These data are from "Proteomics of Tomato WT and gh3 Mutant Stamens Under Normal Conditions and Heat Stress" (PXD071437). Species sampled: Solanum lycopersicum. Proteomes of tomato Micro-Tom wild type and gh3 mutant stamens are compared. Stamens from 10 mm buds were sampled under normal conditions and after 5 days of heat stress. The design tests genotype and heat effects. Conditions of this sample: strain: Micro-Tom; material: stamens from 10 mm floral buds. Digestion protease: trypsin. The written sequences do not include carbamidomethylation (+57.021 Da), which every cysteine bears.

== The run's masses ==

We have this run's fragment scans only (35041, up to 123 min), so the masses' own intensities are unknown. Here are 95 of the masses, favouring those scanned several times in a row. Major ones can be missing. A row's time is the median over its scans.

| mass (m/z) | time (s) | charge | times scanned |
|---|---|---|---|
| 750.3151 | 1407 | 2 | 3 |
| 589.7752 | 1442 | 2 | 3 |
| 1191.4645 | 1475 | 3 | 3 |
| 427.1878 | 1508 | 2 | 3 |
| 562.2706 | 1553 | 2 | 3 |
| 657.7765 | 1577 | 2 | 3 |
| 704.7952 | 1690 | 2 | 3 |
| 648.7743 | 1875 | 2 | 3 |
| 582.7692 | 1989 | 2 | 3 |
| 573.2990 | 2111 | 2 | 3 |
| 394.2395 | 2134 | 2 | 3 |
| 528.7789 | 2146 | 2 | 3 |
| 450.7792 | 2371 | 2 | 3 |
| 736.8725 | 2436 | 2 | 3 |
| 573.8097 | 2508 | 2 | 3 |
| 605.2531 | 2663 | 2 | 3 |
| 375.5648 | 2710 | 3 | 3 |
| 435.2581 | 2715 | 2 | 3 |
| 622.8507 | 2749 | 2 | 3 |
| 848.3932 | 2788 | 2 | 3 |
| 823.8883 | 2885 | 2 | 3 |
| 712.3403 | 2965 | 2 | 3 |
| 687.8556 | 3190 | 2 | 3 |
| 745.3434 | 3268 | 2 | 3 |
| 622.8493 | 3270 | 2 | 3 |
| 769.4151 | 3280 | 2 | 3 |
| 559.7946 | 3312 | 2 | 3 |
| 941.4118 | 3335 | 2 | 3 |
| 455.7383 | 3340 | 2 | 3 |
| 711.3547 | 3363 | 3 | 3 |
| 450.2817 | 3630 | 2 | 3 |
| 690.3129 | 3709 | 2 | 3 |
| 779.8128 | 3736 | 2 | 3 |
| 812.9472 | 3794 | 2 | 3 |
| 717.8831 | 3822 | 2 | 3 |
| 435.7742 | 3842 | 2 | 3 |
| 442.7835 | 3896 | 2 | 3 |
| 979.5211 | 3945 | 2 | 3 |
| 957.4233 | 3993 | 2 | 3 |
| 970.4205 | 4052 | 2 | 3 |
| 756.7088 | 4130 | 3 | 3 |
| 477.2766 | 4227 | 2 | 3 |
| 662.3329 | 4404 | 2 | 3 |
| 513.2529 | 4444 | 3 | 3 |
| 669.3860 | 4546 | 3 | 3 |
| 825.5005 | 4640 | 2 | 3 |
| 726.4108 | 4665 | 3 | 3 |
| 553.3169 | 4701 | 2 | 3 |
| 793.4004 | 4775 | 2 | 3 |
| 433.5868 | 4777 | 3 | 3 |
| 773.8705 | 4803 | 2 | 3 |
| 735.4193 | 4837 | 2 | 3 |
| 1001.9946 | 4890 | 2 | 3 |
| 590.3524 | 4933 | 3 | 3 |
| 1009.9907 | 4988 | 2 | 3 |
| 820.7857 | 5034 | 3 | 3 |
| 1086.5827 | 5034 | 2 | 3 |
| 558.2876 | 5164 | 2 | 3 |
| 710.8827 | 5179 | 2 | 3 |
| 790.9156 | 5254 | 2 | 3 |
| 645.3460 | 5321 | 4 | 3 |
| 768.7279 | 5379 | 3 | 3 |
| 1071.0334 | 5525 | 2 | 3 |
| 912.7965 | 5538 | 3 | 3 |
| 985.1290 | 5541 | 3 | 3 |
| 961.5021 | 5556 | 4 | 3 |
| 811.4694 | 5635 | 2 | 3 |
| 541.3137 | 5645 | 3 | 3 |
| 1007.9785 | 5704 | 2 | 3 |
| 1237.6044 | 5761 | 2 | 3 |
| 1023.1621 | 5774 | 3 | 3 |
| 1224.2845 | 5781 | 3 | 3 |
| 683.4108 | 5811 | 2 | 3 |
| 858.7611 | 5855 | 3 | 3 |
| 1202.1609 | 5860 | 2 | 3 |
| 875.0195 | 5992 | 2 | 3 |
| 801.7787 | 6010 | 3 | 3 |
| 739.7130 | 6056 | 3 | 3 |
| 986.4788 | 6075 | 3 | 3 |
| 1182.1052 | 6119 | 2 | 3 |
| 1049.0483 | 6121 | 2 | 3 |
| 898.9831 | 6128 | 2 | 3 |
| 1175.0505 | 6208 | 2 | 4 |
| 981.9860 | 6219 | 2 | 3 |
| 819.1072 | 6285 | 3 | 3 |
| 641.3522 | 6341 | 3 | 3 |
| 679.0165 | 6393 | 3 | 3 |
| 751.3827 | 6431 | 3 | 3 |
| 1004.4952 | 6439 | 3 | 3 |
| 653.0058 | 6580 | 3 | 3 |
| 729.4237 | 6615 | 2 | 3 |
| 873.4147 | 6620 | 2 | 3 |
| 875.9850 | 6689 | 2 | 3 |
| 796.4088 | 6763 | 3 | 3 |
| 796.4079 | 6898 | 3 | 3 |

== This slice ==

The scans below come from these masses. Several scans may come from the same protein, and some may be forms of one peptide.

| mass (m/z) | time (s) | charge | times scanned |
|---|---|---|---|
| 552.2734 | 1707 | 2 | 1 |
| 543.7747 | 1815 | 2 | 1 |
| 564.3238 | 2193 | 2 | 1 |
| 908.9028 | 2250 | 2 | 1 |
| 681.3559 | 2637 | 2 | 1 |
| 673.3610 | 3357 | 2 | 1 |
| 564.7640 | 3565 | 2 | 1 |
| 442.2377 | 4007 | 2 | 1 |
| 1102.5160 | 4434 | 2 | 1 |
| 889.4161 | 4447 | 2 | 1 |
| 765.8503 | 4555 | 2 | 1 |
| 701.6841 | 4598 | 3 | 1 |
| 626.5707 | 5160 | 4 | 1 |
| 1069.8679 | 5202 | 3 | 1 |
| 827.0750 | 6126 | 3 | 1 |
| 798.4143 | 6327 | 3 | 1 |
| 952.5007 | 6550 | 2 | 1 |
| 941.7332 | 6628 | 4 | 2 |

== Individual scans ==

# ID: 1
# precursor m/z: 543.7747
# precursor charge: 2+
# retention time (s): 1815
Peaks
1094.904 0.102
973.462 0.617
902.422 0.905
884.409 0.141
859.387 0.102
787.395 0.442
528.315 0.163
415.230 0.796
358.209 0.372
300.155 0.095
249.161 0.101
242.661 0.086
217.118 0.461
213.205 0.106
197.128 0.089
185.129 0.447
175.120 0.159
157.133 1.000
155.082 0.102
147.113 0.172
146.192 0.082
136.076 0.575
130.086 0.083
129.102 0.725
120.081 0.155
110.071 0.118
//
Fragment assignments: 157.133: a2, 902.422: y9, 415.230: y4, 129.102: y1-H2O, 973.462: y10, 185.129: b2, 787.395: y8, 358.209: y3, 147.113: y1, 528.315: y5, 884.409: y9-H2O, 155.082: internal-GP, 300.155: b3, 130.086: y1-NH3
Peptide call: LADGSDIGPNK [secure]
Protein: Membrane-anchored ubiquitin-fold protein (A0A3Q7JBA9)

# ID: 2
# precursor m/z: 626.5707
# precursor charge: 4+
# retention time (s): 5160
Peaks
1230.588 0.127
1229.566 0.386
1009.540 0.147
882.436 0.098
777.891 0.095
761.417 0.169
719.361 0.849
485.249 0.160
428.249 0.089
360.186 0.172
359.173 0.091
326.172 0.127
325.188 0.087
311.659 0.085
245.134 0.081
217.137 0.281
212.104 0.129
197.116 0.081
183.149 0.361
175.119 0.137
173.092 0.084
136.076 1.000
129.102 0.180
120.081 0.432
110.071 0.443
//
Fragment assignments: 136.076: imm Y, 719.361: y5, 110.071: imm H, 120.081: imm F, 1229.566: y9, 183.149: a2, 360.186: y5++, 485.249: y3, 175.119: y1, 212.104: internal-PN, 326.172: internal-PID, 882.436: y6, 359.173: internal-PNF, 325.188: b3, 311.659: y4++
Peptide call: LPNFLVQHPIDPSYYPHFYR [probable]
Protein: U-box domain-containing protein (A0A3Q7I725)

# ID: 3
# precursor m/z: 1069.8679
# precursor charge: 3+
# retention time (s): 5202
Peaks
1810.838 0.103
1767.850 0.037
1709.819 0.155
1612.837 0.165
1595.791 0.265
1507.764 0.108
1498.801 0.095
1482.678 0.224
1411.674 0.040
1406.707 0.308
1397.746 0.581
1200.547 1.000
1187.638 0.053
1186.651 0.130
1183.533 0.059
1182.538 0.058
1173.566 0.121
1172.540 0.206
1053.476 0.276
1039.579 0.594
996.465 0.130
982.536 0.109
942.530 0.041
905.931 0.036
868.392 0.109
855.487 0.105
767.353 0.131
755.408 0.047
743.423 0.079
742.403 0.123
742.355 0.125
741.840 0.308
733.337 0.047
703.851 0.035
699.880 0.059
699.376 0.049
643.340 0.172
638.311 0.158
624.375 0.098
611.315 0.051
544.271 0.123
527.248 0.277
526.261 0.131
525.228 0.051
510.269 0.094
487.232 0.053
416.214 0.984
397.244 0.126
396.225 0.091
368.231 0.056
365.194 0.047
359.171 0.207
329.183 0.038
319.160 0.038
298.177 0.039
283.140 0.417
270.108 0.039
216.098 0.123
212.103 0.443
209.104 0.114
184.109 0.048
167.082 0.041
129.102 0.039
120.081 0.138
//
Fragment assignments: 1200.547: b11, 416.214: y4, 1039.579: y10, 1397.746: y13, 212.103: internal-PN, 283.140: internal-PNA, 741.840: b14++, 527.248: b10++, 1053.476: b10, 1595.791: b15, 1482.678: b14, 359.171: internal-FPN, 643.340: y6, 1612.837: y15, 638.311: b6, 1709.819: b16, 120.081: imm F, 767.353: b7, 526.261: y5-H2O, 1186.651: y11, 996.465: b9, 397.244: internal-PSIV, 216.098: internal-NT, 742.403: y7, 544.271: y5, 209.104: b2, 868.392: b8, 855.487: y8, 1810.838: b17, 624.375: internal-PSIVVQ, 1498.801: y14, 510.269: internal-PNAIN, 396.225: internal-PNAI, 1183.533: b11-NH3, 699.880: y13++ 13C, 1182.538: b11-H2O, 525.228: b5, 611.315: internal-PNAINT, 699.376: y13++, 184.109: internal-PN-CO, 733.337: b14-NH3++, 365.194: b4, 942.530: y9, 129.102: y1-H2O, 270.108: internal-PGD, 298.177: internal-PSI, 329.183: internal-INT, 319.160: y3, 905.931: b17++
Peptide call: HAGVCLETQGFPNAINTPNFPSIVVQPGDK [secure]
Protein: Aldose 1-epimerase (LOC101253766, A0A3Q7FUJ4)

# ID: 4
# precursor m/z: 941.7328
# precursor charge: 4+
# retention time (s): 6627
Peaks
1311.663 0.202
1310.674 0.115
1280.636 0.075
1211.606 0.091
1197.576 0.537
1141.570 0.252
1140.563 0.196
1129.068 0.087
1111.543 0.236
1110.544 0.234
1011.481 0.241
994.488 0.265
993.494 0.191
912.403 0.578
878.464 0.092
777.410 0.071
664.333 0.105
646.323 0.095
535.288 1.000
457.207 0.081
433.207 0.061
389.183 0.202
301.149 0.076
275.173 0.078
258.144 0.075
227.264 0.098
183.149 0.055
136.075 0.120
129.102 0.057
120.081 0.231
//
Fragment assignments: 535.288: y4, 1197.576: y10, 1141.570: y9 13C, 120.081: imm F, 389.183: internal-PYQ, 1140.563: y9, 993.494: y8, 136.075: imm Y, 1310.674: y11, 664.333: y5, 646.323: y5-H2O, 878.464: y7, 275.173: y2, 301.149: b3, 258.144: y2-NH3, 777.410: y6, 433.207: internal-LGFD, 129.102: y1-H2O
Peptide call: VSNLGCTILSLSVPDKDGNLGDVVLGFDTLEPYQK [probable]
Protein: Aldose 1-epimerase (LOC101253766, A0A3Q7FUJ4)

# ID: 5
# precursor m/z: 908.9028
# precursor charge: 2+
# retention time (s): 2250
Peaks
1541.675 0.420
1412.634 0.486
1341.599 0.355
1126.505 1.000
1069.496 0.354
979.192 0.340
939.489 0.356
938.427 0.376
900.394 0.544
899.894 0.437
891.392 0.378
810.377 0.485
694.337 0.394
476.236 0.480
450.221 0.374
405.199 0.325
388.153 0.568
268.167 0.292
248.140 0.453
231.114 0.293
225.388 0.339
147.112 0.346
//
Fragment assignments: 1126.505: y11, 388.153: b3-NH3, 900.394: prec-NH3++, 1412.634: y14, 810.377: y8, 248.140: a2, 899.894: prec-H2O++, 1541.675: y15, 938.427: y9, 450.221: y4, 1341.599: y13, 1069.496: y10, 147.112: y1
Peptide call: QFEANTGMQTTSADSTK [secure]
Protein: U-box domain-containing protein (A0A3Q7I725)

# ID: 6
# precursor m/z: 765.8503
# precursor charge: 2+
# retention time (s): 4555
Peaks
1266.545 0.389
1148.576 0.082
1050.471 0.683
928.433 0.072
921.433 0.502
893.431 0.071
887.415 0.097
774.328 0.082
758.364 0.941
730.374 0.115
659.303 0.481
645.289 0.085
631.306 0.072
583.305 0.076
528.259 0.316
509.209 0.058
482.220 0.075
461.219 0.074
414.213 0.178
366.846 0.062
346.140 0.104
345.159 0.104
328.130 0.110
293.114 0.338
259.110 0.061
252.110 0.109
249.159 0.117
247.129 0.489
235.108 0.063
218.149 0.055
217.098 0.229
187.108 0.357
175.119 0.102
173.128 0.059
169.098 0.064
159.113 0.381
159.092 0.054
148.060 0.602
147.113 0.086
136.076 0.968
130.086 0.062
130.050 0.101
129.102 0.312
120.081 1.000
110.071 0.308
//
Fragment assignments: 120.081: imm F, 136.076: imm Y, 758.364: b6, 1050.471: b8, 148.060: y1, 921.433: b7, 247.129: y2, 659.303: b5, 1266.545: b10-H2O, 159.113: internal-SV-CO, 187.108: internal-SV, 293.114: internal-YE, 528.259: b4, 110.071: imm H, 217.098: internal-FS-H2O, 414.213: b3, 249.159: a2, 730.374: a6, 252.110: internal-HN, 345.159: internal-NMV, 130.050: y1-H2O, 482.220: internal-HNMV, 461.219: b7++, 631.306: a5, 893.431: a7, 169.098: internal-SV-H2O, 235.108: internal-FS
Peptide call: YIHNMVYEFSVE [secure]
Protein: Aldose 1-epimerase (LOC101253766, A0A3Q7FUJ4)

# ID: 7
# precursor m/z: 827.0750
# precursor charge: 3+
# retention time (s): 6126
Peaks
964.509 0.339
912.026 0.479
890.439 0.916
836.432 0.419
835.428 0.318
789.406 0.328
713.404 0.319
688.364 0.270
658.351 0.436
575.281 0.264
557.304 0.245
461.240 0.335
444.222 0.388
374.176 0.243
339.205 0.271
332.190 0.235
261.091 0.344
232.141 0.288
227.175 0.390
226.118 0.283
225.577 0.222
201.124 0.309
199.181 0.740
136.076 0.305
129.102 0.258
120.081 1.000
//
Fragment assignments: 120.081: imm F, 199.181: a2, 227.175: b2, 461.240: y4, 835.428: y7, 201.124: y2-NH3, 688.364: y6, 575.281: y5, 129.102: y1-H2O, 374.176: internal-IME, 332.190: y3
Peptide call: LIMELIGTPSEAEMEFLNENAK [uncertain]; alternatively LLMELIGTPSEAEMEFLNENAK [uncertain]
Protein: Mitogen-activated protein kinase (MPK1, Q84MI6)

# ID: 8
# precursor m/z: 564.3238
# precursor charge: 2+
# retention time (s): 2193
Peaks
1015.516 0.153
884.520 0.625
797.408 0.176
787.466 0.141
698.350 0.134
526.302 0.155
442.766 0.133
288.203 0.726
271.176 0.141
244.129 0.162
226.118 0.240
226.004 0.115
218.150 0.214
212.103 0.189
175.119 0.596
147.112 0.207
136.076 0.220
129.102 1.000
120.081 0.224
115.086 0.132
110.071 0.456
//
Fragment assignments: 129.102: y1-H2O, 884.520: y9, 226.118: b2-H2O, 218.150: y2, 147.112: y1, 797.408: b8, 244.129: b2, 787.466: y8, 698.350: b7, 442.766: y9++
Peptide call: KDPNVSGVLAK [secure]
Protein: Uncharacterized protein (LOC101243677, A0A3Q7JU94)

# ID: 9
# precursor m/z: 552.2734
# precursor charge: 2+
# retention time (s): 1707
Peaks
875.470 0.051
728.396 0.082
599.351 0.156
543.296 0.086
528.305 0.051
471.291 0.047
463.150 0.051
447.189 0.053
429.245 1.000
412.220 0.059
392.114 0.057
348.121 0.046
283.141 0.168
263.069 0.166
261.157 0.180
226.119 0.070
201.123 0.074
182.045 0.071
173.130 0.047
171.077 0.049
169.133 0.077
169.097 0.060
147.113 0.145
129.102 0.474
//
Fragment assignments: 429.245: y4, 129.102: y1-H2O, 261.157: y2, 283.141: internal-PAN, 263.069: internal-DM[Oxidation], 599.351: y6, 147.113: y1, 728.396: y7, 201.123: a2, 169.097: internal-PA, 412.220: y4-NH3, 392.114: internal-DM[Oxidation]E, 447.189: internal-M[Oxidation]EAV, 463.150: internal-DM[Oxidation]EA, 348.121: internal-M[Oxidation]EA
Peptide call: LDM[Oxidation]EAVPANK [secure]
Protein: Aldose 1-epimerase (LOC101253766, A0A3Q7FUJ4)

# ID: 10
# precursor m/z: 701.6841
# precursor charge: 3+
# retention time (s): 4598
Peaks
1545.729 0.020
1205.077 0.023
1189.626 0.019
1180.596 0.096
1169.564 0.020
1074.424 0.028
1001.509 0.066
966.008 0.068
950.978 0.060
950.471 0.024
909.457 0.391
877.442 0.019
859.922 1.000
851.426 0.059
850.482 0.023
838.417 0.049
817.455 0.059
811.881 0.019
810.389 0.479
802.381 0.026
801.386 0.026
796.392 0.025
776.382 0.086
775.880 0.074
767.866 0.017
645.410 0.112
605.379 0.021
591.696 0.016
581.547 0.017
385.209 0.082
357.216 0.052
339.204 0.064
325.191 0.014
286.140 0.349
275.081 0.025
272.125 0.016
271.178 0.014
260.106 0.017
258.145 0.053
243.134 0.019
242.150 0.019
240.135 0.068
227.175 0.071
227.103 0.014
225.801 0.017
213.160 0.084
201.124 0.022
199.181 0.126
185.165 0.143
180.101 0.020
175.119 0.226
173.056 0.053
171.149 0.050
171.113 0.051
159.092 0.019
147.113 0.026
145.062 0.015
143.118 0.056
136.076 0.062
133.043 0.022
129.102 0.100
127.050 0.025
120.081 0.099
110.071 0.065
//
Fragment assignments: none
Peptide call: unidentified

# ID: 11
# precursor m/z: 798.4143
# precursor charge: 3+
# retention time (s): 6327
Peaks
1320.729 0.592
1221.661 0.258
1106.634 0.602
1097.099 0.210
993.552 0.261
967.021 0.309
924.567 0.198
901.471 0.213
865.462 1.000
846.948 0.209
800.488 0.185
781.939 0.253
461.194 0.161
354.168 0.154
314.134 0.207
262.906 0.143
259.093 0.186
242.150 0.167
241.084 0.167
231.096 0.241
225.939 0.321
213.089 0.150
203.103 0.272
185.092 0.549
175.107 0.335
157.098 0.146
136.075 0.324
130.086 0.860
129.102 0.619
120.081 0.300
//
Fragment assignments: 865.462: y7, 1106.634: y9, 1320.729: y11, 185.092: b2-H2O, 175.107: a2, 967.021: y16++, 120.081: imm F, 203.103: b2, 993.552: y8, 1221.661: y10, 781.939: y13++, 231.096: internal-TE, 901.471: y15-H2O++, 314.134: b3-H2O, 259.093: internal-EE, 242.150: internal-LQ, 461.194: b4, 213.089: internal-TE-H2O
Peptide call: TTEELQEEIVDLKGELFMLR [probable]
Protein: Large ribosomal subunit protein uL29c (LOC101244648, A0A3Q7FNM4)

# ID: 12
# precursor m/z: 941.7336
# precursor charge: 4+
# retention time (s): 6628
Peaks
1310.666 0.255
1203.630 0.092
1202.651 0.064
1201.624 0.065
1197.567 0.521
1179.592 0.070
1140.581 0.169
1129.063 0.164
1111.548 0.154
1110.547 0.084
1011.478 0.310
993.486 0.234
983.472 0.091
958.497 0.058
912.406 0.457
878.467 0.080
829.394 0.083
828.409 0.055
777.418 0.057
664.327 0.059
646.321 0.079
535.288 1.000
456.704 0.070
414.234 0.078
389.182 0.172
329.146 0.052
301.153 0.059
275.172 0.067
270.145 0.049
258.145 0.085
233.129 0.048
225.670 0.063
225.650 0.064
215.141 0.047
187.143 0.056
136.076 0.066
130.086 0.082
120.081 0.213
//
Same precursor as scan 4 and at about the same time. Recurring here: scan 4's y2, y4, y5, y6, y7, y8, y10 and y11.
Fragment assignments: 535.288: y4, 1197.567: y10, 1310.666: y11, 993.486: y8, 120.081: imm F, 389.182: internal-PYQ, 258.145: y2-NH3, 130.086: y1-NH3, 878.467: y7, 646.321: y5-H2O, 414.234: b4, 275.172: y2, 136.076: imm Y, 664.327: y5, 301.153: b3, 958.497: b9, 777.418: y6, 187.143: internal-TI-CO, 215.141: internal-TI
Peptide call: VSNLGCTILSLSVPDKDGNLGDVVLGFDTLEPYQK [probable]
Protein: Aldose 1-epimerase (LOC101253766, A0A3Q7FUJ4)

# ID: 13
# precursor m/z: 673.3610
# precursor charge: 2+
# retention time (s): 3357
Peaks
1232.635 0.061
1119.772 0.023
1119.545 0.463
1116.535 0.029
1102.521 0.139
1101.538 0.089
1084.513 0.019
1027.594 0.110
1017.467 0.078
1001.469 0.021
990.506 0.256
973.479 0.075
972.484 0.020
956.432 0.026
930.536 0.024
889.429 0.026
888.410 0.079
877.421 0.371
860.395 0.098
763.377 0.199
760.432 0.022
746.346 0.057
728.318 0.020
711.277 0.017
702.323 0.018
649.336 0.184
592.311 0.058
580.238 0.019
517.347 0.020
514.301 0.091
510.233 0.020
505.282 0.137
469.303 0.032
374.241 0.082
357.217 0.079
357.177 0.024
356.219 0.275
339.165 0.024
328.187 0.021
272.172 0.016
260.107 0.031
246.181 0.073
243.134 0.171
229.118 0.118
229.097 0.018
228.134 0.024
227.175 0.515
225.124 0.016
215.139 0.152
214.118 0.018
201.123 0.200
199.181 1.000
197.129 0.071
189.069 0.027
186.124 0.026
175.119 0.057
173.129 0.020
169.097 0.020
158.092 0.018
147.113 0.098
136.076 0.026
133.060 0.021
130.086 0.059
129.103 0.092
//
Fragment assignments: 199.181: a2, 227.175: b2, 1119.545: y10, 877.421: y8, 356.219: b3, 990.506: y9, 763.377: y7, 649.336: y6, 243.134: internal-IE, 215.139: internal-IE-CO, 1102.521: y10-NH3, 505.282: y4, 147.113: y1, 860.395: y8-NH3, 129.103: y1-H2O, 1101.538: y10-H2O, 374.241: y3, 357.217: y3-NH3, 973.479: y9-NH3, 246.181: y2, 1232.635: y11, 130.086: y1-NH3, 592.311: y5, 746.346: y7-NH3, 469.303: b4, 260.107: internal-MQ, 357.177: internal-ELN, 228.134: internal-LN, 339.165: internal-ELN-H2O, 972.484: b9, 225.124: internal-IE-H2O
Peptide call: IIELNNGSMQVK [secure]
Protein: Aldose 1-epimerase (LOC101253766, A0A3Q7FUJ4)
Another precursor seems to contribute: DIVESVNYSYR/2 at m/z 672.82, with 175.119: y1, 229.118: b2, 328.187: b3, 702.323: y5, 1017.467: y8, 1116.535: y9

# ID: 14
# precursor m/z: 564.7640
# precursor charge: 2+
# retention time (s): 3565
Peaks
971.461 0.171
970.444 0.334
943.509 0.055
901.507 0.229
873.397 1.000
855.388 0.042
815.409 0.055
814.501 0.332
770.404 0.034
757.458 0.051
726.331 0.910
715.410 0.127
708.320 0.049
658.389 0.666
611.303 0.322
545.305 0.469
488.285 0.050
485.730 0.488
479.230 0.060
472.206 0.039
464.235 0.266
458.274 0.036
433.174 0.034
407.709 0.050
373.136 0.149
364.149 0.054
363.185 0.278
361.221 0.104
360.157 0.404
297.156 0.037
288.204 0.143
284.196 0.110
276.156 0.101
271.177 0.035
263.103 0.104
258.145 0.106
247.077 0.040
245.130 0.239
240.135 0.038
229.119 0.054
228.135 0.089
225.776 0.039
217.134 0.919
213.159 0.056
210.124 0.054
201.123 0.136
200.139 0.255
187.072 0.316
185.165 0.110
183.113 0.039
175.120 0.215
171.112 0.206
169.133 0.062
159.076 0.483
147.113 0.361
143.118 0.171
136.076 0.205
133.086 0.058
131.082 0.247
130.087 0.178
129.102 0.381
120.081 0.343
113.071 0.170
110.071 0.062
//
Fragment assignments: 873.397: y7, 217.134: internal-PF-CO, 726.331: y6, 485.730: y8++, 159.076: b2, 360.157: internal-PFD, 129.102: y1-H2O, 147.113: y1, 120.081: imm F, 970.444: y8, 611.303: y5, 363.185: y3, 464.235: y4, 131.082: a2, 245.130: internal-PF, 130.087: y1-NH3, 258.145: y2-H2O, 263.103: internal-FD, 276.156: y2, 228.135: a3, 364.149: internal-DFT, 708.320: y6-H2O, 855.388: y7-H2O
Peptide call: GTPFDFTSEK [secure]
Protein: Aldose 1-epimerase (LOC101253766, A0A3Q7FUJ4)
Another precursor seems to contribute: DAEGVIGAELR/2 at m/z 565.30, with 175.120: y1, 187.072: b2, 288.204: y2, 373.136: b4, 472.206: b5, 488.285: y4, 545.305: y5, 658.389: y6, 757.458: y7

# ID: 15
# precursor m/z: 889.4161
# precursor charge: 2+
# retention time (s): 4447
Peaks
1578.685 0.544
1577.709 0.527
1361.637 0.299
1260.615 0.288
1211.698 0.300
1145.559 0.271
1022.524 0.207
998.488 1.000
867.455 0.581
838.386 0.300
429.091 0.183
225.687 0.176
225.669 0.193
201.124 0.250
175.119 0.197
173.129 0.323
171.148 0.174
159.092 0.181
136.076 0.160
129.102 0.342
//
Fragment assignments: 998.488: y8, 867.455: y7, 1577.709: y13, 173.129: a2, 1361.637: y11, 1145.559: y9, 201.124: b2, 175.119: y1, 136.076: imm Y
Peptide call: VTSETDFMTEYVVTR [secure]
Protein: Mitogen-activated protein kinase (MPK1, Q84MI6)

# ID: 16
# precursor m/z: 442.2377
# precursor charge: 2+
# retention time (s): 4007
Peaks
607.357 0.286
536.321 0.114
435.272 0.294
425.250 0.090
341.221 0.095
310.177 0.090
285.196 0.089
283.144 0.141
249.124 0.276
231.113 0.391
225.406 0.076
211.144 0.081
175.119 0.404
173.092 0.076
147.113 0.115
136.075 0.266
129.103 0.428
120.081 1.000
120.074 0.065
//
Fragment assignments: none
Peptide call: unknown

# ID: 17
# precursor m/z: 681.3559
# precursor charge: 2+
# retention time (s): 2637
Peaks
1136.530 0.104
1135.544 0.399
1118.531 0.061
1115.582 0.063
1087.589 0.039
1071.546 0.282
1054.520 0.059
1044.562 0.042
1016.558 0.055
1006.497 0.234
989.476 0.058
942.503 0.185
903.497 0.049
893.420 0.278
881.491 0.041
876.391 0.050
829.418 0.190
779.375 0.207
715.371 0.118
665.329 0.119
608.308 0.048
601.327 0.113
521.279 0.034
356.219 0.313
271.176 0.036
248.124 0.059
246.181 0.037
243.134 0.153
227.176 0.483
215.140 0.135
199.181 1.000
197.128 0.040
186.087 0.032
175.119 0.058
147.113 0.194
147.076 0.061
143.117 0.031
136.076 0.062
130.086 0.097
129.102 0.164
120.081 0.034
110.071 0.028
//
Relative to scan 13, this peptide measures about 15.99 Da heavier. Shared peaks include scan 13's b2, b3, y1 and y2. Shifted by that mass: that scan's y4 to 521.279, y5 to 608.308, y6 to 665.329, y7 to 779.375, y8 to 893.420.
Fragment assignments: 199.181: a2, 227.176: b2, 1135.544: y10, 356.219: b3, 1071.546: y10-CH4SO, 893.420: y8, 1006.497: y9, 779.375: y7, 147.113: y1, 829.418: y8-CH4SO, 942.503: y9-CH4SO, 129.102: y1-H2O, 243.134: internal-IE, 215.140: internal-IE-CO, 665.329: y6, 715.371: y7-CH4SO, 130.086: y1-NH3, 1118.531: y10-NH3, 989.476: y9-NH3, 876.391: y8-NH3, 608.308: y5, 246.181: y2, 521.279: y4
Peptide call: IIELNNGSM[Oxidation]QVK [secure]
Protein: Aldose 1-epimerase (LOC101253766, A0A3Q7FUJ4)

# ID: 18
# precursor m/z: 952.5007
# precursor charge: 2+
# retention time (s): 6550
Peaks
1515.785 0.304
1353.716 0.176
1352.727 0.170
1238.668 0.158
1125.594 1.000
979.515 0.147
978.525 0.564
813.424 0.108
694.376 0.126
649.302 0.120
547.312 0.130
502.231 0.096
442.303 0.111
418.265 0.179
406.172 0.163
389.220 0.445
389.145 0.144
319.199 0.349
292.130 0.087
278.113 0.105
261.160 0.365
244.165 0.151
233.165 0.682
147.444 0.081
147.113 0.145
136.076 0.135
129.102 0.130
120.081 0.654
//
Fragment assignments: 1125.594: y10, 233.165: a2, 120.081: imm F, 978.525: y9, 389.220: b3, 261.160: b2, 319.199: y3, 1515.785: y13, 418.265: y4, 1352.727: y12, 406.172: internal-QYN, 1238.668: y11, 147.113: y1, 136.076: imm Y, 129.102: y1-H2O, 547.312: y5, 694.376: y6, 649.302: b5-NH3, 813.424: y14-H2O++, 278.113: internal-YN, 292.130: internal-QY
Peptide call: FIQYNIFGNIFEVTAK [secure]
Protein: Mitogen-activated protein kinase (MPK1, Q84MI6)

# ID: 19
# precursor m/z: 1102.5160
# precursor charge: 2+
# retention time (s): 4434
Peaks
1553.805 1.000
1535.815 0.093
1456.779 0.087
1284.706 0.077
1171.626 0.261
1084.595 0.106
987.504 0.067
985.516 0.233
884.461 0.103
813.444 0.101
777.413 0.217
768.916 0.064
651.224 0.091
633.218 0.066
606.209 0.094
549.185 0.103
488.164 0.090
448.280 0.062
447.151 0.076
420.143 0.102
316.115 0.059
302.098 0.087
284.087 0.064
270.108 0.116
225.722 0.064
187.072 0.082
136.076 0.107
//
Fragment assignments: 1553.805: y15, 1171.626: y11, 985.516: y9, 777.413: y15++, 270.108: internal-PGD, 136.076: imm Y, 1084.595: y10, 884.461: y8, 813.444: y7, 1535.815: y15-H2O, 651.224: b6, 488.164: b5, 1456.779: y14, 302.098: b3, 187.072: internal-GE, 1284.706: y12, 633.218: b6-H2O, 284.087: b3-H2O, 448.280: y4, 316.115: internal-GEE
Peptide call: DGEEGYPGDLSVTATYTLTSK [secure]
Protein: Aldose 1-epimerase (LOC101253766, A0A3Q7FUJ4)

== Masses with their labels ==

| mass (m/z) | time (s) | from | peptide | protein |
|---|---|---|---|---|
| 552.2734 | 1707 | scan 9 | LDM[Oxidation]EAVPANK | Aldose 1-epimerase (A0A3Q7FUJ4) |
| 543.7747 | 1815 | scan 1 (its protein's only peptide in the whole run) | LADGSDIGPNK | Membrane-anchored ubiquitin-fold protein (A0A3Q7JBA9) (rests on one peptide) |
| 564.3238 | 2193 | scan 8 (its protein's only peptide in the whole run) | KDPNVSGVLAK | Uncharacterized protein (A0A3Q7JU94) (rests on one peptide) |
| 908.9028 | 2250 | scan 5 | QFEANTGMQTTSADSTK | U-box domain-containing protein (A0A3Q7I725) |
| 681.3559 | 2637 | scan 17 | IIELNNGSM[Oxidation]QVK | Aldose 1-epimerase (A0A3Q7FUJ4) |
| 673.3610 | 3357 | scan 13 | IIELNNGSMQVK | Aldose 1-epimerase (A0A3Q7FUJ4) |
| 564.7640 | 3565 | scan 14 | GTPFDFTSEK | Aldose 1-epimerase (A0A3Q7FUJ4) |
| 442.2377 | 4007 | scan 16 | unlabelled | - |
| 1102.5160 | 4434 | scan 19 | DGEEGYPGDLSVTATYTLTSK | Aldose 1-epimerase (A0A3Q7FUJ4) |
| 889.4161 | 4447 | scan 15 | VTSETDFMTEYVVTR | MPK1 |
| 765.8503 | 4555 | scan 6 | YIHNMVYEFSVE | Aldose 1-epimerase (A0A3Q7FUJ4) |
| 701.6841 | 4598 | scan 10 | unlabelled | - |
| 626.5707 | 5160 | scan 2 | LPNFLVQHPIDPSYYPHFYR | U-box domain-containing protein (A0A3Q7I725) |
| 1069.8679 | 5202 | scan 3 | HAGVCLETQGFPNAINTPNFPSIVVQPGDK | Aldose 1-epimerase (A0A3Q7FUJ4) |
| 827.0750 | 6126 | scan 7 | LIMELIGTPSEAEMEFLNENAK (I or L uncertain) | MPK1 |
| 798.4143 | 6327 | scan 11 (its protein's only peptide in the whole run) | TTEELQEEIVDLKGELFMLR | Large ribosomal subunit protein uL29c (A0A3Q7FNM4) (rests on one peptide) |
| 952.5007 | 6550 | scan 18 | FIQYNIFGNIFEVTAK | MPK1 |
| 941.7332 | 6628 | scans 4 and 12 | VSNLGCTILSLSVPDKDGNLGDVVLGFDTLEPYQK | Aldose 1-epimerase (A0A3Q7FUJ4) |

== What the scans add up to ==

- Scans 2 and 5: 2 peptides of U-box domain-containing protein (A0A3Q7I725). These scans cover residues 190-206 and 606-625 of its 1278 residues.
- Scans 3, 4, 6, 9, 12, 13, 14, 17 and 19: 7 peptides of Aldose 1-epimerase (LOC101253766, A0A3Q7FUJ4). These scans cover residues 6-52, 125-145, 150-159, 211-220 and 294-335 of its 335 residues.
- Scans 7, 15 and 18: 3 peptides of Mitogen-activated protein kinase (MPK1, Q84MI6). These scans cover residues 46-61, 213-227 and 275-296 of its 396 residues.